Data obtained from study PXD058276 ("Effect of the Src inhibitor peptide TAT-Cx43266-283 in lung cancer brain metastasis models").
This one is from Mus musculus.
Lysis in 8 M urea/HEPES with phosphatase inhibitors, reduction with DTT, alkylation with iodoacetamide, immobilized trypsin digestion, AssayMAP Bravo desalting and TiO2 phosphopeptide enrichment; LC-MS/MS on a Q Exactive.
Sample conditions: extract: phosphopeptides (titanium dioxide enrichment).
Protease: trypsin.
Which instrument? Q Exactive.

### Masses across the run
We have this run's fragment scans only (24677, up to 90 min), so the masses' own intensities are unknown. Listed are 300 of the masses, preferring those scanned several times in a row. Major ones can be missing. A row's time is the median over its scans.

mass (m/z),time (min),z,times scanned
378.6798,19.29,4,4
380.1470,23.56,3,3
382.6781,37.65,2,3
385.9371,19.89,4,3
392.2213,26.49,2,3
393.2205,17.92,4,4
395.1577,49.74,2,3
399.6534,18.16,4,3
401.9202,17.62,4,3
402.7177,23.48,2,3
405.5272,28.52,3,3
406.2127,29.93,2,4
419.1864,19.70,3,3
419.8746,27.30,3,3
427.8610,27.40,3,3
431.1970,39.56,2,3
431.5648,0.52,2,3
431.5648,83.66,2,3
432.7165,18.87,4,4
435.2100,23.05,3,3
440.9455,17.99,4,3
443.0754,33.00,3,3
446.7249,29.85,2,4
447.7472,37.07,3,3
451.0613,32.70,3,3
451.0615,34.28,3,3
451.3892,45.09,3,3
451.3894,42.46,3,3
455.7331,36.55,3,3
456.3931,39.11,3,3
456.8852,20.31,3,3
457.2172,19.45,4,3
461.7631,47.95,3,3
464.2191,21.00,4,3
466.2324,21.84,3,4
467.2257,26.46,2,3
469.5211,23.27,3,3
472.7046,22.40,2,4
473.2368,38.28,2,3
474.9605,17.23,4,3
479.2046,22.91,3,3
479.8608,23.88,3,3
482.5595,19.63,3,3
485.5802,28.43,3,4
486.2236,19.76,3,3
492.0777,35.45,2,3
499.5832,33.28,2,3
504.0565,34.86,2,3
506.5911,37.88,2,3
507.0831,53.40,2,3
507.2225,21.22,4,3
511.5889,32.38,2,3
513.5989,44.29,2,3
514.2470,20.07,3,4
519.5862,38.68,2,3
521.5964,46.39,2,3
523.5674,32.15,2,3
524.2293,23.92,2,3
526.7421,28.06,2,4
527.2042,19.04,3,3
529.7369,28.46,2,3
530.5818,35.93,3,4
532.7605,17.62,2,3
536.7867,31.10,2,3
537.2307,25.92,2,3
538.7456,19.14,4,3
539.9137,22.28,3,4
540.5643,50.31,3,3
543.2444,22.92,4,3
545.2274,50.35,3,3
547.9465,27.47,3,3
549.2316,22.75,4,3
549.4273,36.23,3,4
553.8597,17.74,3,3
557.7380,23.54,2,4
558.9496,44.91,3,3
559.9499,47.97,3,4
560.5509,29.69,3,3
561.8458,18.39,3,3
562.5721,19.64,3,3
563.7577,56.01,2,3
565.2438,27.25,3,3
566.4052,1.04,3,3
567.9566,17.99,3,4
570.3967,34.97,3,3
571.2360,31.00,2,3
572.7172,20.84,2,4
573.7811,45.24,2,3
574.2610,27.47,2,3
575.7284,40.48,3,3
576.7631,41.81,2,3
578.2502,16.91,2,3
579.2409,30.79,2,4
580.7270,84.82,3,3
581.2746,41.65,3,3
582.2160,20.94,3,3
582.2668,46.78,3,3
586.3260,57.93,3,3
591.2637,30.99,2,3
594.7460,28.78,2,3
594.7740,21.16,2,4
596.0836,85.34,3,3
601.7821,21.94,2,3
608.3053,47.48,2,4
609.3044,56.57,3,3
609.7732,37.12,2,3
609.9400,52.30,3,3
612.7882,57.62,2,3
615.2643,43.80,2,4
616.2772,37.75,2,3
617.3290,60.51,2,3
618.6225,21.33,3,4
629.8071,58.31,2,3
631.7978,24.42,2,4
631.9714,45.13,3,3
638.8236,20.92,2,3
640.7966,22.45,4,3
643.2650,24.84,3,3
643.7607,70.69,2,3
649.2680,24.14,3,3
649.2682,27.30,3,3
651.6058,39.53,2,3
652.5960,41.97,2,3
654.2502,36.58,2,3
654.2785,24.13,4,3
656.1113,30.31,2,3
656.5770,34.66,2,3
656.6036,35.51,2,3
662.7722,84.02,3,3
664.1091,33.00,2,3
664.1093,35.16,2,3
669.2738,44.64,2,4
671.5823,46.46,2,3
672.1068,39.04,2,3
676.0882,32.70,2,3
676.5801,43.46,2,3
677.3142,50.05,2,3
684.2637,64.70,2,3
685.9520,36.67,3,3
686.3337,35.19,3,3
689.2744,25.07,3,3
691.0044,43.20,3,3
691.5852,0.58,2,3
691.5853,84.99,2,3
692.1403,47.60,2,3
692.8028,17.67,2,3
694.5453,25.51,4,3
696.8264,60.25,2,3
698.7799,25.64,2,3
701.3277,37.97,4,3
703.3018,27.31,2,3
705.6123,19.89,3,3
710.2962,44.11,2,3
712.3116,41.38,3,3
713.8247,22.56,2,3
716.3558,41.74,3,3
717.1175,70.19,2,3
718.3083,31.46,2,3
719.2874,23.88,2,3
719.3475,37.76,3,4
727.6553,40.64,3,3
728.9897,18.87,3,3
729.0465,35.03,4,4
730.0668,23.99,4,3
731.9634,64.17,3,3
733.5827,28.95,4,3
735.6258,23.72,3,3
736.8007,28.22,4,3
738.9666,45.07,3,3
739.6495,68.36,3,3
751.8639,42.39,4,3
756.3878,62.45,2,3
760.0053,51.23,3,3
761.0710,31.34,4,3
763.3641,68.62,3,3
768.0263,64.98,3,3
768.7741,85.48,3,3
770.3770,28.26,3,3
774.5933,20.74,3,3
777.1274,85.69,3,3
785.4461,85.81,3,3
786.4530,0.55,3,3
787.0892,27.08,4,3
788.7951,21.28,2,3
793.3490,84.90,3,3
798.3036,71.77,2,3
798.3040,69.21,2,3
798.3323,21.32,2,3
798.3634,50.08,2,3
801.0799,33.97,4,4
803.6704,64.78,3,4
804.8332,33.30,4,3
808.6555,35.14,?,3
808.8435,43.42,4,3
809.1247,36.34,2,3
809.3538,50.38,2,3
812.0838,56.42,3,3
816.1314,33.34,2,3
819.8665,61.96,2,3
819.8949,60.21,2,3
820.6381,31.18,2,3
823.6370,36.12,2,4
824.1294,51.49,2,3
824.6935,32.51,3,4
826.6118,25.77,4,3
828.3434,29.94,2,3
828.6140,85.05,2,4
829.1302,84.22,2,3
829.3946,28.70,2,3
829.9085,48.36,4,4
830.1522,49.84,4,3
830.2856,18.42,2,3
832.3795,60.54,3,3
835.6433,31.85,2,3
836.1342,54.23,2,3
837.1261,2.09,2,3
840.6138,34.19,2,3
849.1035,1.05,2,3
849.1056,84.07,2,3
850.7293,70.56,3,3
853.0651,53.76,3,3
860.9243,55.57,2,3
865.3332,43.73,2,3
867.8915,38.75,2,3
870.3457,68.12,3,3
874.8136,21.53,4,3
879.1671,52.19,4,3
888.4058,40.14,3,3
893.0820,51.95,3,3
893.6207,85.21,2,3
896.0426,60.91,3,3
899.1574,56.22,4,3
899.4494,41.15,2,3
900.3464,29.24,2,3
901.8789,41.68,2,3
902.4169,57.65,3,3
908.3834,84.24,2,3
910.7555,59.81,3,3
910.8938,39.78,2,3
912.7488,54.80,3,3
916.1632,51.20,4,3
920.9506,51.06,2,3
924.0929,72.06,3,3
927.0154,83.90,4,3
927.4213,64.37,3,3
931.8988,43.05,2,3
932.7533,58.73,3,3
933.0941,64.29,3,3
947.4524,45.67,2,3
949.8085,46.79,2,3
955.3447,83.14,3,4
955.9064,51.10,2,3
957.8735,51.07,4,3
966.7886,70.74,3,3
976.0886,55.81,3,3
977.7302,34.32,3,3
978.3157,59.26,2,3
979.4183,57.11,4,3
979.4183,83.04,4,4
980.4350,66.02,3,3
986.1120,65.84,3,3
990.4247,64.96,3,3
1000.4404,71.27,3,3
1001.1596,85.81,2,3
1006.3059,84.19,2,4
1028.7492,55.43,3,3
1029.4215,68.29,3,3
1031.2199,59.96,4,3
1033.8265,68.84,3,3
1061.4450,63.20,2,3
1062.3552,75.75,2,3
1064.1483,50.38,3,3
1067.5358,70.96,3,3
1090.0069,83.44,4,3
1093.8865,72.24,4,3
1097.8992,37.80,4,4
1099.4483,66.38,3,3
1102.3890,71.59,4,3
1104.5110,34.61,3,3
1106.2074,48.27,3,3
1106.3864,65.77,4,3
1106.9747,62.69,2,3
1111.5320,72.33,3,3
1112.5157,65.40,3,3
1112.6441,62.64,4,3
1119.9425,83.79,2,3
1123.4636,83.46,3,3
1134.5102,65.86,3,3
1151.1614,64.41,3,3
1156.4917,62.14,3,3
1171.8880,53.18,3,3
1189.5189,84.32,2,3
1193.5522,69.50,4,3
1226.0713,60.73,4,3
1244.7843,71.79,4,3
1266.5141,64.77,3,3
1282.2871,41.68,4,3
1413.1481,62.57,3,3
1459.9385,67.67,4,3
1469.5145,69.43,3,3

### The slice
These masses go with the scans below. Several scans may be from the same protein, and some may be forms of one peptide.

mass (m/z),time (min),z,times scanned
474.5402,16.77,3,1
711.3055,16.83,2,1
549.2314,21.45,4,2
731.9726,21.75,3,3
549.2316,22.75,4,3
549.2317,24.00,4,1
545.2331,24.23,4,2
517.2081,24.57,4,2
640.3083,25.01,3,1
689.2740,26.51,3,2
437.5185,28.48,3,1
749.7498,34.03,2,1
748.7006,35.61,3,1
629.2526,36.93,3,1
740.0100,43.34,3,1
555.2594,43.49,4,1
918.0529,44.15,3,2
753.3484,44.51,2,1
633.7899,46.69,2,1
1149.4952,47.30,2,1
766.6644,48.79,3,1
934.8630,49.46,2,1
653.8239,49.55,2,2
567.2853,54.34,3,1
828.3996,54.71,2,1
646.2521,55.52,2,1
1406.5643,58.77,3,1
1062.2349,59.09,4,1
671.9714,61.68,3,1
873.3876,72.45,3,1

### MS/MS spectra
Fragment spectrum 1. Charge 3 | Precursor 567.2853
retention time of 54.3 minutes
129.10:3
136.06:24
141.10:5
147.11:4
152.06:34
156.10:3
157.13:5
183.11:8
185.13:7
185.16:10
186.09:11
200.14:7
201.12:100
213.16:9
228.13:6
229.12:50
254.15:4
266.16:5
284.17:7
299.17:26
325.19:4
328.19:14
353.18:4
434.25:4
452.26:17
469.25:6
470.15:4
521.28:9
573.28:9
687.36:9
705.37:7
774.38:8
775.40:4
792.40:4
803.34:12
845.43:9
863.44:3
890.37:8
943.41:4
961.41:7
Proposed sequence: DLVLANLASPSS[Phospho]PAHK
Probability correct: 0.95
Protein: Telomeric repeat-binding factor 2 (Terf2, O35144)
Assignments:
* 201.12 = a(2)
* 229.12 = b(2)
* 299.17 = internal-LAN
* 452.26 = y(4)
* 328.19 = b(3)
* 803.34 = y(7)
* 186.09 = internal-AN
* 185.16 = internal-LV-CO
* 521.28 = y(5)-H3PO4
* 213.16 = internal-LV
* 890.37 = y(8)
* 200.14 = internal-NL-CO
* 284.17 = y(2)
* 961.41 = y(9)
* 705.37 = y(7)-H3PO4
* 185.13 = internal-LA
* 228.13 = internal-NL
* 266.16 = y(2)-H2O
* 157.13 = internal-LA-CO
* 792.40 = y(8)-H3PO4
* 147.11 = y(1)
* 434.25 = y(4)-H2O
* 943.41 = y(9)-H2O
* 129.10 = y(1)-H2O
* 863.44 = y(9)-H3PO4

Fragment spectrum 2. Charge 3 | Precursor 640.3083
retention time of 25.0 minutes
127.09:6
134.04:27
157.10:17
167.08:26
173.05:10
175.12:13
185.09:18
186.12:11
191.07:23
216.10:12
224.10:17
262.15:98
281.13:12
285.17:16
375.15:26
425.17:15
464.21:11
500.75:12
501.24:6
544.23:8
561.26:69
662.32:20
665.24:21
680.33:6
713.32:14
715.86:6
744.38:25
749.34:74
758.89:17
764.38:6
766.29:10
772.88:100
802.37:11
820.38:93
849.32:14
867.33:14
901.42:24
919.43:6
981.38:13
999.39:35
Proposed sequence: none found

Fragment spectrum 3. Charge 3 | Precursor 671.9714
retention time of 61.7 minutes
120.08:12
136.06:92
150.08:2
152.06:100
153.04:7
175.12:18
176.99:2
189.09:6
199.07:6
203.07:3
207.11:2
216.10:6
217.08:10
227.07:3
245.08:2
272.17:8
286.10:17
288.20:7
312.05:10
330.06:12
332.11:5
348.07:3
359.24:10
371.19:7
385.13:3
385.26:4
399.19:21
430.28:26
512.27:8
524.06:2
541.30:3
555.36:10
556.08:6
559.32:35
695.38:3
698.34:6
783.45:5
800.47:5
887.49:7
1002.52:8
Proposed sequence: SES[Phospho]LIDASEDSQLEAAIR
Probability correct: 0.80
Other candidates: S[Phospho]ESLIDASEDSQLEAAIR (confidence 0.10); SESLIDAS[Phospho]EDSQLEAAIR (confidence 0.10)
Too few site-determining ions to place the modification firmly.
Protein: UBX domain-containing protein 7 (Ubxn7, Q6P5G6)
Assignments (top candidate):
* 559.32 = y(5)
* 430.28 = y(4)
* 399.19 = b(4)-H3PO4
* 175.12 = y(1)
* 286.10 = b(3)-H3PO4
* 217.08 = b(2)
* 359.24 = y(3)
* 512.27 = b(5)-H3PO4
* 1002.52 = y(9)
* 371.19 = internal-QLE
* 887.49 = y(8)
* 288.20 = y(2)
* 199.07 = b(2)-H2O
* 698.34 = b(7)-H3PO4
* 189.09 = a(2)
* 332.11 = internal-SED
* 800.47 = y(7)
* 541.30 = y(5)-H2O

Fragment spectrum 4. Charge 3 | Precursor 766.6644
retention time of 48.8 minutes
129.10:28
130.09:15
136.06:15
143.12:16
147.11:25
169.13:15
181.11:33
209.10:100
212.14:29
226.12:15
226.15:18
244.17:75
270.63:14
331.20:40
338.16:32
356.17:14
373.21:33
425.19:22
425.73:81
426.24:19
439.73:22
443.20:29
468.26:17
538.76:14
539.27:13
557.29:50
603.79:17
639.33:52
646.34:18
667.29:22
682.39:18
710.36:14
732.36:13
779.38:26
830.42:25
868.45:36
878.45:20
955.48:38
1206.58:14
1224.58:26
Proposed sequence: HAFSPVAS[Phospho]VES[Phospho]ASGETLHSPK
Probability correct: 0.98
Protein: Alpha-2-HS-glycoprotein (Ahsg, P29699)
Assignments:
* 209.10 = b(2)
* 244.17 = y(2)
* 639.33 = b(6)
* 331.20 = y(3)
* 955.48 = y(9)
* 868.45 = y(8)
* 181.11 = a(2)
* 338.16 = b(3)-H2O
* 443.20 = b(4)
* 129.10 = y(1)-H2O
* 1224.58 = y(12)-H3PO4
* 779.38 = b(8)-H3PO4
* 147.11 = y(1)
* 439.73 = b(9)-H3PO4^2
* 425.19 = b(4)-H2O
* 878.45 = b(9)-H3PO4
* 226.15 = y(2)-H2O
* 682.39 = y(6)
* 468.26 = y(4)
* 226.12 = y(4)-NH3^2
* 130.09 = y(1)-NH3
* 710.36 = b(7)
* 270.63 = b(5)^2
* 356.17 = b(3)

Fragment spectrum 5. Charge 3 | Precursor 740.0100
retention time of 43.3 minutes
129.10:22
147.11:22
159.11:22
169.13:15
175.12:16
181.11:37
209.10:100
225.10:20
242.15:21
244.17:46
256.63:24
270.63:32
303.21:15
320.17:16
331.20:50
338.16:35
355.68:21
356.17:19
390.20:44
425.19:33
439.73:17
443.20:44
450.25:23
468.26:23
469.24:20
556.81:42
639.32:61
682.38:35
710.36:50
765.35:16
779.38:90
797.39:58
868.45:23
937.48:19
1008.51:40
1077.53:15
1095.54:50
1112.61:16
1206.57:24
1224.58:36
Against scan 4, this peptide measures about 79.96 Da lighter. Shared peaks include that scan's b(6), b(7), y(1), y(2), y(3), y(4), y(6) and y(8).
Proposed sequence: HAFSPVASVESAS[Phospho]GETLHSPK
Probability correct: 0.98
Protein: Alpha-2-HS-glycoprotein (Ahsg, P29699)
Assignments:
* 209.10 = b(2)
* 779.38 = b(8)-H2O
* 639.32 = b(6)
* 797.39 = b(8)
* 710.36 = b(7)
* 331.20 = y(3)
* 1095.54 = y(11)-H3PO4
* 244.17 = y(2)
* 443.20 = b(4)
* 390.20 = b(8)-H2O^2
* 1008.51 = y(10)-H3PO4
* 181.11 = a(2)
* 1224.58 = y(12)-H3PO4
* 338.16 = b(3)-H2O
* 682.38 = y(6)
* 425.19 = b(4)-H2O
* 270.63 = b(5)^2
* 868.45 = y(8)
* 450.25 = y(4)-H2O
* 468.26 = y(4)
* 129.10 = y(1)-H2O
* 147.11 = y(1)
* 355.68 = b(7)^2
* 469.24 = y(9)-H3PO4^2
* 225.10 = internal-HS
* 356.17 = b(3)
* 937.48 = y(9)-H3PO4
* 439.73 = b(9)-H2O^2
* 320.17 = b(6)^2

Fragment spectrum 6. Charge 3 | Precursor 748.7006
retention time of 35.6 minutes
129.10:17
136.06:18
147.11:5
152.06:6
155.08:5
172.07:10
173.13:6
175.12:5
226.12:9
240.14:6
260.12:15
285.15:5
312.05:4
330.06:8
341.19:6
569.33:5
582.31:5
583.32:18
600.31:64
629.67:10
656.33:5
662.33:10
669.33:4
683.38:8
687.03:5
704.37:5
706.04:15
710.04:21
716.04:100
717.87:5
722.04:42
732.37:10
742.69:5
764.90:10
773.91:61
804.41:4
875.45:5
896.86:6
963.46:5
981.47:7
Proposed sequence: GNLELRPGATRPGASS[Phospho]PSRPGS
Probability correct: 0.85
Protein: CDK5 regulatory subunit-associated protein 2 (Cdk5rap2, Q8K389)
Assignments:
* 716.04 = precursor-H3PO4^3
* 600.31 = y(6)
* 773.91 = b(16)-H3PO4^2
* 583.32 = b(11)^2
* 260.12 = y(3)
* 732.37 = y(16)-H3PO4^2
* 172.07 = b(2)
* 226.12 = internal-PGA
* 683.38 = b(6)
* 981.47 = y(11)-H3PO4
* 341.19 = internal-PSR
* 285.15 = b(3)
* 742.69 = precursor-H2O^3
* 155.08 = internal-PG
* 669.33 = y(7)-H3PO4

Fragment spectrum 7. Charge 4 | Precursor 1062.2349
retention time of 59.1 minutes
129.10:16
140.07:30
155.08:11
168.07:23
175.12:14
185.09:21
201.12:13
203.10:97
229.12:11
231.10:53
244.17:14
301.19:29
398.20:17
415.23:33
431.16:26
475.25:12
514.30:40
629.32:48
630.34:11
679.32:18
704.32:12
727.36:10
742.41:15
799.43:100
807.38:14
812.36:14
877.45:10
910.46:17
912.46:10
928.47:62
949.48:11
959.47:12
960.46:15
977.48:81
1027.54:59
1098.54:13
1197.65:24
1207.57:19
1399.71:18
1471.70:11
Proposed sequence: TEPGTATNHQGLPSMDSEVLEMS[Phospho]PEKSDGIVEGIDVNGPK
Probability correct: 0.90
Protein: UBX domain-containing protein 7 (Ubxn7, Q6P5G6)
Assignments:
* 799.43 = y(8)
* 203.10 = a(2)
* 977.48 = y(19)-H3PO4^2
* 928.47 = y(9)
* 1027.54 = y(10)
* 231.10 = b(2)
* 629.32 = y(6)
* 514.30 = y(5)
* 415.23 = y(4)
* 301.19 = y(3)
* 431.16 = internal-PSMD
* 1197.65 = y(12)
* 185.09 = internal-PS
* 1207.57 = b(12)
* 1399.71 = y(14)
* 398.20 = y(4)-NH3
* 910.46 = y(9)-H2O
* 129.10 = y(1)-H2O
* 742.41 = y(7)
* 244.17 = y(2)
* 1098.54 = y(21)-H3PO4^2
* 201.12 = internal-EV-CO
* 155.08 = internal-PG
* 229.12 = internal-EV
* 877.45 = y(17)^2

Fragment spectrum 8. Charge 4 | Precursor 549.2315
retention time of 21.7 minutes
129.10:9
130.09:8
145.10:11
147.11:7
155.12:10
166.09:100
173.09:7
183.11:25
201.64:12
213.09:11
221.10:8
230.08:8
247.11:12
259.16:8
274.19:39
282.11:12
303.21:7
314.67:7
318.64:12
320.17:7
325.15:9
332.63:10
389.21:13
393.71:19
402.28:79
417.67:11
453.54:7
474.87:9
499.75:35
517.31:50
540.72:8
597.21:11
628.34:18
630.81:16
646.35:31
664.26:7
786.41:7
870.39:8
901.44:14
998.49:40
Proposed sequence: VM[Oxidation]HTQC[Carbamidomethyl]HSTPDS[Phospho]AEDVRK
Probability correct: 0.99
Protein: Alpha-2-HS-glycoprotein (Ahsg, P29699)
Assignments:
* 402.28 = y(3)
* 517.31 = y(4)
* 998.49 = y(9)-H3PO4
* 499.75 = y(9)-H3PO4^2
* 646.35 = y(5)
* 183.11 = b(2)-CH4SO
* 393.71 = y(7)-H3PO4^2
* 628.34 = y(5)-H2O
* 901.44 = y(8)-H3PO4
* 201.64 = y(3)^2
* 247.11 = b(2)
* 213.09 = internal-PD
* 129.10 = y(1)-H2O
* 259.16 = y(4)^2
* 540.72 = b(9)-H2O^2
* 130.09 = y(1)-NH3
* 786.41 = y(7)-H3PO4
* 303.21 = y(2)
* 314.67 = y(5)-H2O^2
* 320.17 = b(3)-CH4SO
* 147.11 = y(1)

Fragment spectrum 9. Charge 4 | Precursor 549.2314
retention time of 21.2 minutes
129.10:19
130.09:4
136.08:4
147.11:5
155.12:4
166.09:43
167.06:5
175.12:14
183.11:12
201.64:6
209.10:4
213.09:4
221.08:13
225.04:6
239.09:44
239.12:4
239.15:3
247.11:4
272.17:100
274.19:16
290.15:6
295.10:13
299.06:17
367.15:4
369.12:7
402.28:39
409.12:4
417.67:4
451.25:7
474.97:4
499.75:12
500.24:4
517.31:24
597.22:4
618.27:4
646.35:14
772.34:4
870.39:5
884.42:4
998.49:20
The same precursor as scan 8. The peaks in common include that scan's b(2), y(1), y(3), y(3)^2, y(4) and y(5).
Proposed sequence: VM[Oxidation]HTQC[Carbamidomethyl]HSTPDS[Phospho]AEDVRK
Probability correct: 0.80
Protein: Alpha-2-HS-glycoprotein (Ahsg, P29699), if the peptide is right
Assignments:
* 402.28 = y(3)
* 517.31 = y(4)
* 998.49 = y(9)-H3PO4
* 129.10 = y(1)-H2O
* 646.35 = y(5)
* 183.11 = b(2)-CH4SO
* 499.75 = y(9)-H3PO4^2
* 201.64 = y(3)^2
* 147.11 = y(1)
* 130.09 = y(1)-NH3
* 247.11 = b(2)

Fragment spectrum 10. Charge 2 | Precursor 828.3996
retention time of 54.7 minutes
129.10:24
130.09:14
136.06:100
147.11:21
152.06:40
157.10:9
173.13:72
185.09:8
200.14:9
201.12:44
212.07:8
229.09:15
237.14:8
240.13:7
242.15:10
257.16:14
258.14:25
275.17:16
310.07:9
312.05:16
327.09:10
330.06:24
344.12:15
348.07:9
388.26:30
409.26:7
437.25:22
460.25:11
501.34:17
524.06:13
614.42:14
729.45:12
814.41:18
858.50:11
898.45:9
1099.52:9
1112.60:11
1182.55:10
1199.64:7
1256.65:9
Proposed sequence: SLTGSGS[Phospho]QEDLLLQK
Probability correct: 0.60
Other candidates: SLTGS[Phospho]GSQEDLLLQK (confidence 0.35)
Too few site-determining ions to place the modification firmly.
Protein: CDK5 regulatory subunit-associated protein 2 (Cdk5rap2, Q8K389)
Assignments (top candidate):
* 173.13 = a(2)
* 201.12 = b(2)
* 388.26 = y(3)
* 258.14 = y(2)-NH3
* 129.10 = y(1)-H2O
* 147.11 = y(1)
* 501.34 = y(4)
* 275.17 = y(2)
* 257.16 = y(2)-H2O
* 130.09 = y(1)-NH3
* 614.42 = y(5)
* 729.45 = y(6)
* 1112.60 = y(10)-H3PO4
* 858.50 = y(7)
* 242.15 = internal-LQ
* 1256.65 = y(12)-H3PO4
* 1199.64 = y(11)-H3PO4

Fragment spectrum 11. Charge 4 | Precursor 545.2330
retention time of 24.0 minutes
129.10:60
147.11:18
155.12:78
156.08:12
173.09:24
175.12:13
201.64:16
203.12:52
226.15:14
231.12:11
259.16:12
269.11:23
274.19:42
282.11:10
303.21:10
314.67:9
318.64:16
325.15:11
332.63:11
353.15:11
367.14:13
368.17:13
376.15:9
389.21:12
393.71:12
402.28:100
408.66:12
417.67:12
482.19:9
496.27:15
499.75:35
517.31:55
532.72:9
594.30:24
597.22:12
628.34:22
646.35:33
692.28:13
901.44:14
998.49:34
Compared with scan 8, the neutral mass is about 15.99 Da lighter. Recurring here: scan 8's y(1), y(2), y(3), y(3)^2, y(4), y(4)^2 and y(5). Moved by the same mass: that scan's b(2) to 231.12.
Proposed sequence: VMHTQC[Carbamidomethyl]HSTPDS[Phospho]AEDVRK
Probability correct: 0.99
Protein: Alpha-2-HS-glycoprotein (Ahsg, P29699)
Assignments:
* 402.28 = y(3)
* 129.10 = y(1)-H2O
* 517.31 = y(4)
* 203.12 = a(2)
* 499.75 = y(9)-H3PO4^2
* 998.49 = y(9)-H3PO4
* 646.35 = y(5)
* 269.11 = internal-MH
* 628.34 = y(5)-H2O
* 147.11 = y(1)
* 201.64 = y(3)^2
* 901.44 = y(8)-H3PO4
* 368.17 = b(3)
* 393.71 = y(7)-H3PO4^2
* 259.16 = y(4)^2
* 231.12 = b(2)
* 303.21 = y(2)
* 482.19 = b(8)-H2O^2
* 532.72 = b(9)-H2O^2
* 314.67 = y(5)-H2O^2

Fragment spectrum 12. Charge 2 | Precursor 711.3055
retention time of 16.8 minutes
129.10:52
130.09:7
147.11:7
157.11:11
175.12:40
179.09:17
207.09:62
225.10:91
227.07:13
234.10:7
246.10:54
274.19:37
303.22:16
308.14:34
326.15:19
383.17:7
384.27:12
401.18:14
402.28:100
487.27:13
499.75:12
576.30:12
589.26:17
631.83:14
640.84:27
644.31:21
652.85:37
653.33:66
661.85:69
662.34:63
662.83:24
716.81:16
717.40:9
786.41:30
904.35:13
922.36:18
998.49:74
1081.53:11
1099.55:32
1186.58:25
Against scan 11, the neutral mass is about 756.31 Da lighter. Recurring here: that scan's y(1), y(2) and y(3).
Proposed sequence: HSTPDS[Phospho]AEDVRK
Probability correct: 0.99
Protein: Alpha-2-HS-glycoprotein (Ahsg, P29699)
Assignments:
* 402.28 = y(3)
* 225.10 = b(2)
* 998.49 = y(9)-H3PO4
* 207.09 = b(2)-H2O
* 129.10 = y(1)-H2O
* 308.14 = b(3)-H2O
* 1099.55 = y(10)-H3PO4
* 786.41 = y(7)-H3PO4
* 1186.58 = y(11)-H3PO4
* 326.15 = b(3)
* 922.36 = b(9)-H3PO4
* 589.26 = b(11)-H3PO4^2
* 303.22 = y(2)
* 499.75 = y(9)-H3PO4^2
* 384.27 = y(3)-H2O
* 717.40 = y(6)
* 130.09 = y(1)-NH3
* 147.11 = y(1)

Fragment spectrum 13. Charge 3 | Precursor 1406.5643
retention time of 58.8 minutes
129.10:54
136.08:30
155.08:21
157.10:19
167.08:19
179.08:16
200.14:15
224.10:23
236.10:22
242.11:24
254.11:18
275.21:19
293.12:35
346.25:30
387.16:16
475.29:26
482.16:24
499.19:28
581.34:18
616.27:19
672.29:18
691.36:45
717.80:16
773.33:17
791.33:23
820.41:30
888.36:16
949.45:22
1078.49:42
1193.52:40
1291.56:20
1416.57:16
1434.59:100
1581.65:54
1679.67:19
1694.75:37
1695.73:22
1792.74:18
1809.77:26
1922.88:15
Proposed sequence: no peptide assigned

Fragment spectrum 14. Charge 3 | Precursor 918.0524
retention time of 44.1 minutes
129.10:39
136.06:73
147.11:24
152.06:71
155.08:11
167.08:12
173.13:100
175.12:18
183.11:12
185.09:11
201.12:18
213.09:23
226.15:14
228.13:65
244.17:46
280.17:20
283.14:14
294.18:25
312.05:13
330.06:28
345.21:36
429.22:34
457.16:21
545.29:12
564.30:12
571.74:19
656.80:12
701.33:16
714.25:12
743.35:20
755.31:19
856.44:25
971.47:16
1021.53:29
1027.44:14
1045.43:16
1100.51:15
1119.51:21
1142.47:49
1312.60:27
Proposed sequence: LNIQS[Phospho]PLSSQDNSHSHGDC[Carbamidomethyl]GEDFK
Probability correct: 0.35
Other candidates: LNIQSPLSSQDNSHS[Phospho]HGDC[Carbamidomethyl]GEDFK (confidence 0.15); S[Phospho]GSSSKERGPSPEGSSSSESSPEHAPK (confidence 0.05); LNIQSPLSSQDNS[Phospho]HSHGDC[Carbamidomethyl]GEDFK (confidence 0.05)
Protein: Paired amphipathic helix protein Sin3b (Sin3b, Q62141), if the peptide is right
Assignments (top candidate):
* 228.13 = b(2)
* 129.10 = y(1)-H2O
* 294.18 = y(2)
* 147.11 = y(1)
* 755.31 = y(6)

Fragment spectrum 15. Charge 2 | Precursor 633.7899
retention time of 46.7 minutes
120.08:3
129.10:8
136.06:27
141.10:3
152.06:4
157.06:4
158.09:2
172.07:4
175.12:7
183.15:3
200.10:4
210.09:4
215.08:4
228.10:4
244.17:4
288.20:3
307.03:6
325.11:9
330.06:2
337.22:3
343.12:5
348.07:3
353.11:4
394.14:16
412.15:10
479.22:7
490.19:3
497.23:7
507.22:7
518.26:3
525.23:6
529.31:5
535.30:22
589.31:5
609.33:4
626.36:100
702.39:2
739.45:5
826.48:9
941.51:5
Proposed sequence: S[Phospho]SADSLPGPISR
Probability correct: 0.50
Other candidates: SS[Phospho]ADSLPGPISR (confidence 0.45)
Too few site-determining ions to place the modification firmly.
Protein: Nuclear receptor coactivator 5 (Ncoa5, Q91W39)
Assignments (top candidate):
* 626.36 = y(6)
* 826.48 = y(8)
* 175.12 = y(1)
* 941.51 = y(9)
* 529.31 = y(5)
* 343.12 = b(4)-H3PO4
* 739.45 = y(7)
* 228.10 = b(3)-H3PO4
* 609.33 = y(6)-NH3
* 157.06 = b(2)-H3PO4
* 158.09 = y(1)-NH3

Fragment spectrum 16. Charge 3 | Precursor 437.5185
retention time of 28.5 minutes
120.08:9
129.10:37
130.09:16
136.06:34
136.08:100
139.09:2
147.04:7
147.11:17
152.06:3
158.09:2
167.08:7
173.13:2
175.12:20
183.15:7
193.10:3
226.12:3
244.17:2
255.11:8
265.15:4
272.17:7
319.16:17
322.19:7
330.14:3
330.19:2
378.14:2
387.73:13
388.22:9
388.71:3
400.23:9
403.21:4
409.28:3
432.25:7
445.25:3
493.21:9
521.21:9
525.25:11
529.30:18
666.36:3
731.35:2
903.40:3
Proposed sequence: YGS[Phospho]QEHPIGDK
Probability correct: 0.99
Protein: Ras GTPase-activating protein 3 (Rasa3, Q60790)
Assignments:
* 136.08 = immonium Y
* 129.10 = y(1)-H2O
* 529.30 = y(5)
* 319.16 = y(3)
* 147.11 = y(1)
* 130.09 = y(1)-NH3
* 525.25 = y(10)-H3PO4^2
* 432.25 = y(4)
* 265.15 = y(5)^2
* 666.36 = y(6)
* 193.10 = a(2)

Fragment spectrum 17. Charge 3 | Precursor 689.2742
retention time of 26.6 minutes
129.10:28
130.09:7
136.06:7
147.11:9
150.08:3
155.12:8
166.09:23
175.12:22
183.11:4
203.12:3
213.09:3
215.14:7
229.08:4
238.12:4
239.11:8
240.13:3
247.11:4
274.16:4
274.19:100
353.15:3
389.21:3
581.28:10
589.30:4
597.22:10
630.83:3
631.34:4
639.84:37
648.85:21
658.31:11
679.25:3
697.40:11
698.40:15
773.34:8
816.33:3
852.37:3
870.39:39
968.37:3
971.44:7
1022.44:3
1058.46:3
Relative to scan 8, the neutral mass is about 128.10 Da lighter. The peaks in common include that scan's b(2). Moved by the same mass: that scan's y(2) to 175.12 (y(1) here), y(3) to 274.19 (y(2) here), y(4) to 389.21 (y(3) here).
Proposed sequence: VM[Oxidation]HTQC[Carbamidomethyl]HSTPDS[Phospho]AEDVR
Probability correct: 0.99
Protein: Alpha-2-HS-glycoprotein (Ahsg, P29699)
Assignments:
* 274.19 = y(2)
* 870.39 = y(8)-H3PO4
* 175.12 = y(1)
* 658.31 = y(6)-H3PO4
* 773.34 = y(7)-H3PO4
* 239.11 = internal-HT
* 971.44 = y(9)-H3PO4
* 183.11 = b(2)-CH4SO
* 247.11 = b(2)
* 389.21 = y(3)
* 968.37 = y(8)
* 213.09 = internal-PD

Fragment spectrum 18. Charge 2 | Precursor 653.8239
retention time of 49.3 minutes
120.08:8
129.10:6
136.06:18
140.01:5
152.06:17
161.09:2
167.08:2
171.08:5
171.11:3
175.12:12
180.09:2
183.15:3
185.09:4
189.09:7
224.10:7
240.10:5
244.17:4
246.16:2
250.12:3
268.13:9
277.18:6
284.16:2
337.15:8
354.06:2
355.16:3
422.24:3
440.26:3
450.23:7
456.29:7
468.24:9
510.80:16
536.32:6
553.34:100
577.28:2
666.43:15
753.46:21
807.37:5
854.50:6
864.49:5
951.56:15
Proposed sequence: TSS[Phospho]PTSLPPLAR
Probability correct: 0.99
Protein: Eukaryotic translation initiation factor 4 gamma 3 (Eif4g3, Q80XI3)
Assignments:
* 553.34 = y(5)
* 753.46 = y(7)
* 510.80 = y(10)-H3PO4^2
* 666.43 = y(6)
* 951.56 = y(9)
* 175.12 = y(1)
* 456.29 = y(4)
* 189.09 = b(2)
* 854.50 = y(8)
* 536.32 = y(5)-NH3
* 171.08 = b(2)-H2O
* 355.16 = b(4)-H3PO4
* 246.16 = y(2)
* 161.09 = a(2)

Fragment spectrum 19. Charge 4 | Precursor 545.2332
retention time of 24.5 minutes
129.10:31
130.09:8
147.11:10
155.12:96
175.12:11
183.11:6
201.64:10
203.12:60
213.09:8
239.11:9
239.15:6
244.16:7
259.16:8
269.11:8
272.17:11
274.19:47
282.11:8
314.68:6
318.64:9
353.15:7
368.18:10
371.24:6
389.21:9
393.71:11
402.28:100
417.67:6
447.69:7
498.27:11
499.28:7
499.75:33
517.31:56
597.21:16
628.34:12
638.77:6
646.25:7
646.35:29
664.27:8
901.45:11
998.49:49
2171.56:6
Same precursor as scan 11. The peaks in common include that scan's b(3), y(1), y(3), y(3)^2, y(4), y(4)^2 and y(5).
Proposed sequence: VMHTQC[Carbamidomethyl]HSTPDS[Phospho]AEDVRK
Probability correct: 0.99
Protein: Alpha-2-HS-glycoprotein (Ahsg, P29699)
Assignments:
* 402.28 = y(3)
* 203.12 = a(2)
* 517.31 = y(4)
* 998.49 = y(9)-H3PO4
* 499.75 = y(9)-H3PO4^2
* 129.10 = y(1)-H2O
* 646.35 = y(5)
* 628.34 = y(5)-H2O
* 901.45 = y(8)-H3PO4
* 393.71 = y(7)-H3PO4^2
* 201.64 = y(3)^2
* 368.18 = b(3)
* 147.11 = y(1)
* 239.11 = internal-HT
* 130.09 = y(1)-NH3
* 259.16 = y(4)^2
* 213.09 = internal-PD
* 269.11 = internal-MH
* 447.69 = b(7)^2
* 314.68 = y(5)-H2O^2
* 638.77 = b(11)-H2O^2

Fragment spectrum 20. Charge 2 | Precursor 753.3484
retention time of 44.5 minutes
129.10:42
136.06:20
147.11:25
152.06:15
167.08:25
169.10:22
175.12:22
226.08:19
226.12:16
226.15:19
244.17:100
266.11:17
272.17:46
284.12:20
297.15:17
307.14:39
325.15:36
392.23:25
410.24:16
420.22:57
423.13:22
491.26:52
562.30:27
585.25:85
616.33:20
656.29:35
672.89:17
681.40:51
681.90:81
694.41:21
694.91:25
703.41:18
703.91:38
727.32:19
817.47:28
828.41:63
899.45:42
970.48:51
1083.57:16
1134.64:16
Proposed sequence: SS[Phospho]PALAAPDASVDPK
Probability correct: 0.75
Other candidates: S[Phospho]SPALAAPDASVDPK (confidence 0.20)
Too few site-determining ions to place the modification firmly.
Protein: AT-rich interactive domain-containing protein 1B (Arid1b, E9Q4N7)
Assignments (top candidate):
* 244.17 = y(2)
* 585.25 = internal-PDASVD
* 828.41 = y(8)
* 970.48 = y(10)
* 899.45 = y(9)
* 129.10 = y(1)-H2O
* 325.15 = b(4)-H3PO4
* 147.11 = y(1)
* 423.13 = b(4)
* 616.33 = y(6)
* 284.12 = internal-APD
* 226.15 = y(2)-H2O
* 1083.57 = y(11)

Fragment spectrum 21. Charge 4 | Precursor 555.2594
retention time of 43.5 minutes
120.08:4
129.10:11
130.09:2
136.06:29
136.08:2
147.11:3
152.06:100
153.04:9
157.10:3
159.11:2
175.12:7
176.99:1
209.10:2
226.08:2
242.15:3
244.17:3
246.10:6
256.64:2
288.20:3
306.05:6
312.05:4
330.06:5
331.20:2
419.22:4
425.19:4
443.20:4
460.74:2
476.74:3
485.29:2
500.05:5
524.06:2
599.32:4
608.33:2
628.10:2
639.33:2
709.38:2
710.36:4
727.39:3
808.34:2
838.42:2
Proposed sequence: HAFSPVAS[Phospho]VESASGETLHSPK
Probability correct: 0.25
Other candidates: HAFSPVASVESASGETLHS[Phospho]PK (confidence 0.20); HAFSPVASVESAS[Phospho]GETLHSPK (confidence 0.20); HAFSPVASVES[Phospho]ASGETLHSPK (confidence 0.15)
Too few site-determining ions to place the modification firmly.
Protein: Alpha-2-HS-glycoprotein (Ahsg, P29699), if the peptide is right
Assignments (top candidate):
* 129.10 = y(1)-H2O
* 120.08 = immonium F
* 443.20 = b(4)
* 425.19 = b(4)-H2O
* 710.36 = b(7)
* 147.11 = y(1)
* 157.10 = y(3)-H2O^2
* 244.17 = y(2)
* 331.20 = y(3)
* 639.33 = b(6)
* 130.09 = y(1)-NH3
* 209.10 = b(2)

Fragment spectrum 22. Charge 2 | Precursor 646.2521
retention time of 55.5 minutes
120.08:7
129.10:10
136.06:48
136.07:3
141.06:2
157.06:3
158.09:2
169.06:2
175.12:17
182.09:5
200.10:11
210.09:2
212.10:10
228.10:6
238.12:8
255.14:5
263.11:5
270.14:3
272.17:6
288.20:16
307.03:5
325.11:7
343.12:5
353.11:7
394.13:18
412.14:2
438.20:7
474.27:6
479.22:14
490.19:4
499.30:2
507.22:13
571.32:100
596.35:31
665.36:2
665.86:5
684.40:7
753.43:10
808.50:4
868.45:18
Proposed sequence: SS[Phospho]ADS[Phospho]LPGELR
Probability correct: 0.55
Other candidates: S[Phospho]SADS[Phospho]LPGELR (confidence 0.45)
Too few site-determining ions to place the modification firmly.
Protein: a variant or close relative of Nuclear receptor coactivator 5 (Ncoa5, Q91W39)
Assignments (top candidate):
* 571.32 = y(5)
* 868.45 = y(8)-H3PO4
* 175.12 = y(1)
* 288.20 = y(2)
* 753.43 = y(7)-H3PO4
* 684.40 = y(6)
* 228.10 = b(3)-H3PO4
* 474.27 = y(4)
* 343.12 = b(4)-H3PO4
* 157.06 = b(2)-H3PO4
* 158.09 = y(1)-NH3

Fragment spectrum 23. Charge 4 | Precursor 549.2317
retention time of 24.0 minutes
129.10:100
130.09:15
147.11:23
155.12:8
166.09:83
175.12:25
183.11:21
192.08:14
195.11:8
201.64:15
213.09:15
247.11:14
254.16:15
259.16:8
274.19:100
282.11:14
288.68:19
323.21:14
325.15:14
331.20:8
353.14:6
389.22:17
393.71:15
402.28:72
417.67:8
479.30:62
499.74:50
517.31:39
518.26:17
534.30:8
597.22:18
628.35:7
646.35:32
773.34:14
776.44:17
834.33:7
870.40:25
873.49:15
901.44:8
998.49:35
Same precursor as scan 8, but 2 min later. The peaks in common include scan 8's b(2), y(1), y(3), y(3)^2, y(4), y(4)^2 and y(5).
Proposed sequence: VM[Oxidation]HTQC[Carbamidomethyl]HSTPDS[Phospho]AEDVRK
Probability correct: 0.90
Protein: Alpha-2-HS-glycoprotein (Ahsg, P29699)
Assignments:
* 129.10 = y(1)-H2O
* 402.28 = y(3)
* 499.74 = y(9)-H3PO4^2
* 517.31 = y(4)
* 998.49 = y(9)-H3PO4
* 646.35 = y(5)
* 147.11 = y(1)
* 183.11 = b(2)-CH4SO
* 130.09 = y(1)-NH3
* 201.64 = y(3)^2
* 393.71 = y(7)-H3PO4^2
* 247.11 = b(2)
* 259.16 = y(4)^2
* 901.44 = y(8)-H3PO4
* 628.35 = y(5)-H2O

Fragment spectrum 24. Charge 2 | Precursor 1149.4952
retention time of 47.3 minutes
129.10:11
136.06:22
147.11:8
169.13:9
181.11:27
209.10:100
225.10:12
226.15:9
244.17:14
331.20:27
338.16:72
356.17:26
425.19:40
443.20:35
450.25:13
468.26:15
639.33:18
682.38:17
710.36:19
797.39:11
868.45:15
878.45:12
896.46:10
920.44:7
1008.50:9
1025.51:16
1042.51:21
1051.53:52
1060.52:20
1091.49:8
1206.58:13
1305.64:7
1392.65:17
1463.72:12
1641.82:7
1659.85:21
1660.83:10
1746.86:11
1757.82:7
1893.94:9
The same neutral mass as scan 4, in a different charge state. A modification may sit on another residue here, which would move the fragments between the two sites. Shared peaks include that scan's b(6), b(7), y(1), y(2), y(3), y(4), y(6) and y(8).
Proposed sequence: HAFSPVASVES[Phospho]AS[Phospho]GETLHSPK
Probability correct: 0.99
Protein: Alpha-2-HS-glycoprotein (Ahsg, P29699)
Assignments:
* 209.10 = b(2)
* 338.16 = b(3)-H2O
* 425.19 = b(4)-H2O
* 443.20 = b(4)
* 331.20 = y(3)
* 181.11 = a(2)
* 356.17 = b(3)
* 710.36 = b(7)
* 639.33 = b(6)
* 682.38 = y(6)
* 1025.51 = b(10)
* 468.26 = y(4)
* 868.45 = y(8)
* 244.17 = y(2)
* 450.25 = y(4)-H2O
* 225.10 = internal-HS
* 878.45 = b(9)-H2O
* 129.10 = y(1)-H2O
* 797.39 = b(8)
* 896.46 = b(9)
* 226.15 = y(2)-H2O
* 1008.50 = y(10)-H3PO4
* 147.11 = y(1)
* 1757.82 = y(17)-H3PO4

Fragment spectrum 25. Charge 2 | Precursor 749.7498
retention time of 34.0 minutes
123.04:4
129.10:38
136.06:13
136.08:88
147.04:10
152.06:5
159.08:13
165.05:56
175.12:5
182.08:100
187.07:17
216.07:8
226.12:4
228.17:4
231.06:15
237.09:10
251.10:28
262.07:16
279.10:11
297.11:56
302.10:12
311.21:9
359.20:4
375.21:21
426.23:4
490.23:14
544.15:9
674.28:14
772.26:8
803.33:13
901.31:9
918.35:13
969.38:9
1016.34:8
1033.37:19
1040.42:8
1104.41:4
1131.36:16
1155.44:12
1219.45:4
Proposed sequence: KVM[Oxidation]DS[Phospho]DEDDADY
Probability correct: 0.99
Protein: Programmed cell death protein 5 (Pdcd5, P56812)
Assignments:
* 182.08 = y(1)
* 136.08 = immonium Y
* 297.11 = y(2)
* 375.21 = b(3)
* 1033.37 = b(9)-H3PO4
* 187.07 = internal-DA
* 1131.36 = b(9)
* 231.06 = internal-DD
* 490.23 = b(4)
* 674.28 = b(6)-H3PO4
* 918.35 = b(8)-H3PO4
* 159.08 = internal-DA-CO
* 803.33 = b(7)-H3PO4
* 302.10 = internal-DDA
* 279.10 = y(2)-H2O
* 901.31 = b(7)
* 311.21 = b(3)-CH4SO
* 772.26 = b(6)
* 1016.34 = b(8)
* 1219.45 = b(11)-H3PO4
* 1104.41 = b(10)-H3PO4
* 426.23 = b(4)-CH4SO
* 228.17 = b(2)

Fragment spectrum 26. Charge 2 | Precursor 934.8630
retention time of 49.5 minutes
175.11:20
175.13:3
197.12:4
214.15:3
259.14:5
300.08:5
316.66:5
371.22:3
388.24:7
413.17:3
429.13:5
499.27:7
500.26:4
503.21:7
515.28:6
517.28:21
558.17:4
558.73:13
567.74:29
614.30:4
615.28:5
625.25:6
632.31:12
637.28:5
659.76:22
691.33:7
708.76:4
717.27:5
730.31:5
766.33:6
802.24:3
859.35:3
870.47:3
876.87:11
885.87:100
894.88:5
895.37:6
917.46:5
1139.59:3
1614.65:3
Proposed sequence: [Gln->pyro-Glu]-QLLDS[Phospho]DEEEDDEGRR
Probability correct: 0.99
Protein: Protein timeless homolog (Timeless, Q9R1X4)
Assignments:
* 885.87 = precursor-H3PO4^2
* 567.74 = y(9)^2
* 659.76 = y(11)-H3PO4^2
* 517.28 = y(4)
* 558.73 = y(9)-H2O^2
* 632.31 = y(5)
* 388.24 = y(3)
* 499.27 = y(4)-H2O
* 503.21 = y(8)^2
* 625.25 = y(10)^2
* 766.33 = b(7)-H3PO4
* 895.37 = b(8)-H3PO4
* 615.28 = y(5)-NH3
* 637.28 = b(6)-H3PO4
* 717.27 = y(12)-H3PO4^2
* 730.31 = y(6)-NH3
* 614.30 = y(5)-H2O
* 500.26 = y(4)-NH3
* 859.35 = y(7)-NH3
* 371.22 = y(3)-NH3

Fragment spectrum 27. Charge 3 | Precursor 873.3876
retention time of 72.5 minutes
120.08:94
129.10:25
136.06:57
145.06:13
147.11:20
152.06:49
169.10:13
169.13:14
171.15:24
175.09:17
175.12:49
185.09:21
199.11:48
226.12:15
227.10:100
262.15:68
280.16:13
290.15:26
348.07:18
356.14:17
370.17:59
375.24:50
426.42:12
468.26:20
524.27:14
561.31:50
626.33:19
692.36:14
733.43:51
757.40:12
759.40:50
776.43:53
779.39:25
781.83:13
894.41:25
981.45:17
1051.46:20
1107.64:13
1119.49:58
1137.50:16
Proposed sequence: VVEGMQLALPEESSS[Phospho]SDSMWLSR
Probability correct: 0.45
Other candidates: VVEGMQLALPEESS[Phospho]SSDSMWLSR (confidence 0.35); VVEGMQLALPEES[Phospho]SSSDSMWLSR (confidence 0.10)
Too few site-determining ions to place the modification firmly.
Protein: Cohesin subunit SA-2 (Stag2, O35638)
Assignments (top candidate):
* 262.15 = y(2)
* 375.24 = y(3)
* 561.31 = y(4)
* 175.12 = y(1)
* 779.39 = y(6)
* 894.41 = y(7)
* 171.15 = a(2)
* 356.14 = internal-PEE
* 981.45 = y(8)
* 1137.50 = y(10)-H3PO4
* 692.36 = y(5)
* 757.40 = b(7)

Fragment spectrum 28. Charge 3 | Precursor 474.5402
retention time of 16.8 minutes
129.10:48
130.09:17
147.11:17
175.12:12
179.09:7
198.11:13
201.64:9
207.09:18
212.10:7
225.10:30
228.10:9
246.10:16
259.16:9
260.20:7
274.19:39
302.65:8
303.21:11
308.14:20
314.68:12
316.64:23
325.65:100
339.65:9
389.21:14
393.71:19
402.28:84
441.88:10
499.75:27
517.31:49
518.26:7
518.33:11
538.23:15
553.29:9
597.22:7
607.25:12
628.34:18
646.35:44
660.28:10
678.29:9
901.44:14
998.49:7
Same neutral mass as scan 12, in a different charge state and at about the same time. Shared peaks include that scan's b(2), y(1), y(2) and y(3).
Proposed sequence: HSTPDS[Phospho]AEDVRK
Probability correct: 0.99
Protein: Alpha-2-HS-glycoprotein (Ahsg, P29699)
Assignments:
* 402.28 = y(3)
* 517.31 = y(4)
* 129.10 = y(1)-H2O
* 646.35 = y(5)
* 225.10 = b(2)
* 499.75 = y(9)-H3PO4^2
* 308.14 = b(3)-H2O
* 393.71 = y(7)-H3PO4^2
* 628.34 = y(5)-H2O
* 207.09 = b(2)-H2O
* 147.11 = y(1)
* 130.09 = y(1)-NH3
* 538.23 = b(5)
* 901.44 = y(8)-H3PO4
* 607.25 = b(6)-H3PO4
* 314.68 = y(5)-H2O^2
* 303.21 = y(2)
* 441.88 = precursor-H3PO4^3
* 259.16 = y(4)^2
* 339.65 = b(7)-H3PO4^2
* 201.64 = y(3)^2
* 678.29 = b(7)-H3PO4
* 212.10 = b(4)^2
* 998.49 = y(9)-H3PO4

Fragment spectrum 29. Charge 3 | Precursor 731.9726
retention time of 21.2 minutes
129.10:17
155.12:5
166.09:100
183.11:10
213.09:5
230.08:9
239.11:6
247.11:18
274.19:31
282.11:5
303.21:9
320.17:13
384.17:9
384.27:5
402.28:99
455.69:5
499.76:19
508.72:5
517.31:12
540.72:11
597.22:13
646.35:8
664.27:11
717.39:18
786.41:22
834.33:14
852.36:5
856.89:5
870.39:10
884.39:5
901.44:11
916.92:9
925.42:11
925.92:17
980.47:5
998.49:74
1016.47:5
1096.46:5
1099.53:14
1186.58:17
Same neutral mass as scan 8, in a different charge state and at about the same time. Shared peaks include scan 8's b(2), y(2), y(3), y(4) and y(5).
Proposed sequence: VM[Oxidation]HTQC[Carbamidomethyl]HSTPDS[Phospho]AEDVRK
Probability correct: 0.99
Protein: Alpha-2-HS-glycoprotein (Ahsg, P29699)
Assignments:
* 402.28 = y(3)
* 998.49 = y(9)-H3PO4
* 786.41 = y(7)-H3PO4
* 499.76 = y(9)-H3PO4^2
* 247.11 = b(2)
* 717.39 = y(6)
* 129.10 = y(1)-H2O
* 925.92 = y(16)-H3PO4^2 isotope
* 1186.58 = y(11)-H3PO4
* 1099.53 = y(10)-H3PO4
* 320.17 = b(3)-CH4SO
* 517.31 = y(4)
* 540.72 = b(9)-H2O^2
* 901.44 = y(8)-H3PO4
* 925.42 = y(16)-H3PO4^2
* 183.11 = b(2)-CH4SO
* 303.21 = y(2)
* 384.17 = b(3)
* 646.35 = y(5)
* 239.11 = internal-HT
* 455.69 = b(7)^2
* 856.89 = y(15)-H3PO4^2
* 1096.46 = y(9)
* 884.39 = y(7)
* 213.09 = internal-PD
* 384.27 = y(3)-H2O

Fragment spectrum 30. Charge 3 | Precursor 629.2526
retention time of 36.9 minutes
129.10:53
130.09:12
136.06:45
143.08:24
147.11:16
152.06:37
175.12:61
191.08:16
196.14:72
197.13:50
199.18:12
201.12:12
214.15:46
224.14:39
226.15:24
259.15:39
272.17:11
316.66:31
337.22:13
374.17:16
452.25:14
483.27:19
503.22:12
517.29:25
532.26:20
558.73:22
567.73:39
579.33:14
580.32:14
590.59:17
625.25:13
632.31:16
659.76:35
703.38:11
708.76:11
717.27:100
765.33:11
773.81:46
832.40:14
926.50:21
Relative to scan 26, the neutral mass is about 17.02 Da heavier. Recurring here: scan 26's y(4), y(5), y(8)^2, y(9)^2 and y(10)^2.
Proposed sequence: QLLDS[Phospho]DEEEDDEGRR
Probability correct: 0.99
Protein: Protein timeless homolog (Timeless, Q9R1X4)
Assignments:
* 717.27 = y(12)-H3PO4^2
* 175.12 = y(1)
* 773.81 = y(13)-H3PO4^2
* 214.15 = a(2)
* 567.73 = y(9)^2
* 224.14 = b(2)-H2O
* 259.15 = y(4)^2
* 659.76 = y(11)-H3PO4^2
* 316.66 = y(5)^2
* 517.29 = y(4)
* 558.73 = y(9)-H2O^2
* 632.31 = y(5)
* 374.17 = y(6)^2
* 452.25 = b(4)-H2O
* 625.25 = y(10)^2
* 337.22 = b(3)-H2O
* 503.22 = y(8)^2

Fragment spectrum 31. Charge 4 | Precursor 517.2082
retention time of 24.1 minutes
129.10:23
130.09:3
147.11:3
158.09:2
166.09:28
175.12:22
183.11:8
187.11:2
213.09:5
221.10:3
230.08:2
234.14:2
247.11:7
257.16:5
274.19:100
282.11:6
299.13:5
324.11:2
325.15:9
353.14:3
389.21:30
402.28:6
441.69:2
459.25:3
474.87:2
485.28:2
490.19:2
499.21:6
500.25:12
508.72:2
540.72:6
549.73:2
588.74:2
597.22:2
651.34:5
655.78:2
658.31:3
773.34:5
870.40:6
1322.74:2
The same neutral mass as scan 17, at another charge, but 3 min earlier. The peaks in common include that scan's b(2), y(1), y(2) and y(3).
Proposed sequence: VM[Oxidation]HTQC[Carbamidomethyl]HSTPDS[Phospho]AEDVR
Probability correct: 0.95
Protein: Alpha-2-HS-glycoprotein (Ahsg, P29699)
Assignments:
* 274.19 = y(2)
* 389.21 = y(3)
* 175.12 = y(1)
* 500.25 = y(4)-H2O
* 183.11 = b(2)-CH4SO
* 247.11 = b(2)
* 870.40 = y(8)-H3PO4
* 540.72 = b(9)-H2O^2
* 499.21 = b(8)^2
* 213.09 = internal-PD
* 257.16 = y(2)-NH3
* 773.34 = y(7)-H3PO4
* 658.31 = y(6)-H3PO4
* 655.78 = b(11)^2
* 158.09 = y(1)-NH3
* 490.19 = b(8)-H2O^2
* 549.73 = b(9)^2

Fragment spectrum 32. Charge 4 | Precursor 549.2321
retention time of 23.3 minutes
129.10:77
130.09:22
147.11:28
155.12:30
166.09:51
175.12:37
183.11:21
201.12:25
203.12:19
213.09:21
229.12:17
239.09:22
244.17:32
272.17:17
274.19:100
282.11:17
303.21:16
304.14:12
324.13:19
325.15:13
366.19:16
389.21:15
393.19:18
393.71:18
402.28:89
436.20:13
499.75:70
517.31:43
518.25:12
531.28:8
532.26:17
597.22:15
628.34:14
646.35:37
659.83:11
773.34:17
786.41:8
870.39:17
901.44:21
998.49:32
The same precursor as scan 23. Recurring here: that scan's y(1), y(3), y(4) and y(5).
Proposed sequence: VM[Oxidation]HTQC[Carbamidomethyl]HSTPDS[Phospho]AEDVRK
Probability correct: 0.90
Protein: Alpha-2-HS-glycoprotein (Ahsg, P29699)
Assignments:
* 402.28 = y(3)
* 129.10 = y(1)-H2O
* 499.75 = y(9)-H3PO4^2
* 517.31 = y(4)
* 646.35 = y(5)
* 998.49 = y(9)-H3PO4
* 147.11 = y(1)
* 130.09 = y(1)-NH3
* 901.44 = y(8)-H3PO4
* 183.11 = b(2)-CH4SO
* 393.71 = y(7)-H3PO4^2
* 303.21 = y(2)
* 628.34 = y(5)-H2O
* 786.41 = y(7)-H3PO4

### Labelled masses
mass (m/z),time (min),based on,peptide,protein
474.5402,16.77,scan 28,HSTPDS[Phospho]AEDVRK,Ahsg
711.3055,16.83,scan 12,HSTPDS[Phospho]AEDVRK,Ahsg
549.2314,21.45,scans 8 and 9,VM[Oxidation]HTQC[Carbamidomethyl]HSTPDS[Phospho]AEDVRK,Ahsg
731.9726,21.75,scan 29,VM[Oxidation]HTQC[Carbamidomethyl]HSTPDS[Phospho]AEDVRK,Ahsg
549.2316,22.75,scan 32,VM[Oxidation]HTQC[Carbamidomethyl]HSTPDS[Phospho]AEDVRK,Ahsg
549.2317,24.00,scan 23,VM[Oxidation]HTQC[Carbamidomethyl]HSTPDS[Phospho]AEDVRK,Ahsg
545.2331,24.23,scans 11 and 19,VMHTQC[Carbamidomethyl]HSTPDS[Phospho]AEDVRK,Ahsg
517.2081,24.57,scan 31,VM[Oxidation]HTQC[Carbamidomethyl]HSTPDS[Phospho]AEDVR,Ahsg
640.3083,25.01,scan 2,not assigned,-
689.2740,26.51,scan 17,VM[Oxidation]HTQC[Carbamidomethyl]HSTPDS[Phospho]AEDVR,Ahsg
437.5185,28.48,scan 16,YGS[Phospho]QEHPIGDK,Rasa3
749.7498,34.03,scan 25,KVM[Oxidation]DS[Phospho]DEDDADY,Pdcd5
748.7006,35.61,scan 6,GNLELRPGATRPGASS[Phospho]PSRPGS,Cdk5rap2
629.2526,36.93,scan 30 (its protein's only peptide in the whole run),QLLDS[Phospho]DEEEDDEGRR,Timeless (rests on one peptide)
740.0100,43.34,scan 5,HAFSPVASVESAS[Phospho]GETLHSPK,Ahsg
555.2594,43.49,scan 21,HAFSPVAS[Phospho]VESASGETLHSPK (only a guess),"Ahsg, if the peptide is right"
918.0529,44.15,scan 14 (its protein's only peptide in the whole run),LNIQS[Phospho]PLSSQDNSHSHGDC[Carbamidomethyl]GEDFK (only a guess),"Sin3b, if the peptide is right (rests on one peptide)"
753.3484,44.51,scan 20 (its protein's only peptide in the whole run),SS[Phospho]PALAAPDASVDPK (site uncertain),Arid1b (rests on one peptide)
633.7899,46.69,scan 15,S[Phospho]SADSLPGPISR (site uncertain),Ncoa5
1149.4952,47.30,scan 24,HAFSPVASVES[Phospho]AS[Phospho]GETLHSPK,Ahsg
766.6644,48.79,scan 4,HAFSPVAS[Phospho]VES[Phospho]ASGETLHSPK,Ahsg
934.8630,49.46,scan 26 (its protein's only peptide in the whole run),[Gln->pyro-Glu]-QLLDS[Phospho]DEEEDDEGRR,Timeless (rests on one peptide)
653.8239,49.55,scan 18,TSS[Phospho]PTSLPPLAR,Eif4g3
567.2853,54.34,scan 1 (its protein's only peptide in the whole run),DLVLANLASPSS[Phospho]PAHK,Terf2 (rests on one peptide)
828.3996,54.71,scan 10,SLTGSGS[Phospho]QEDLLLQK (site uncertain),Cdk5rap2
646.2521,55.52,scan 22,SS[Phospho]ADS[Phospho]LPGELR (site uncertain),a variant or close relative of Ncoa5
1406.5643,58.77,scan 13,not assigned,-
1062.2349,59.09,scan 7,TEPGTATNHQGLPSMDSEVLEMS[Phospho]PEKSDGIVEGIDVNGPK,Ubxn7
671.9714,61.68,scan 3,SES[Phospho]LIDASEDSQLEAAIR (site uncertain),Ubxn7
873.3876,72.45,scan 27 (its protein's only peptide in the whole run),VVEGMQLALPEESSS[Phospho]SDSMWLSR (site uncertain),Stag2 (rests on one peptide)

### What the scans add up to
- Scans 3 and 7: 2 peptides of UBX domain-containing protein 7 (Ubxn7, Q6P5G6). These scans cover residues 256-273 and 351-390 of its 467 residues.
- Scans 4, 5, 8, 11, 12, 17, 19, 23, 24, 28, 29, 31 and 32: 4 peptides of Alpha-2-HS-glycoprotein (Ahsg, P29699). These scans cover residues 127-144 and 302-322 of its 345 residues. Scans 9 and 21 may belong here too.
- Scans 6 and 10: 2 peptides of CDK5 regulatory subunit-associated protein 2 (Cdk5rap2, Q8K389). These scans cover residues 479-493 and 1801-1822 of its 1822 residues.
- Scans 15 and 22: 2 peptides of Nuclear receptor coactivator 5 (Ncoa5, Q91W39) or of its close relatives.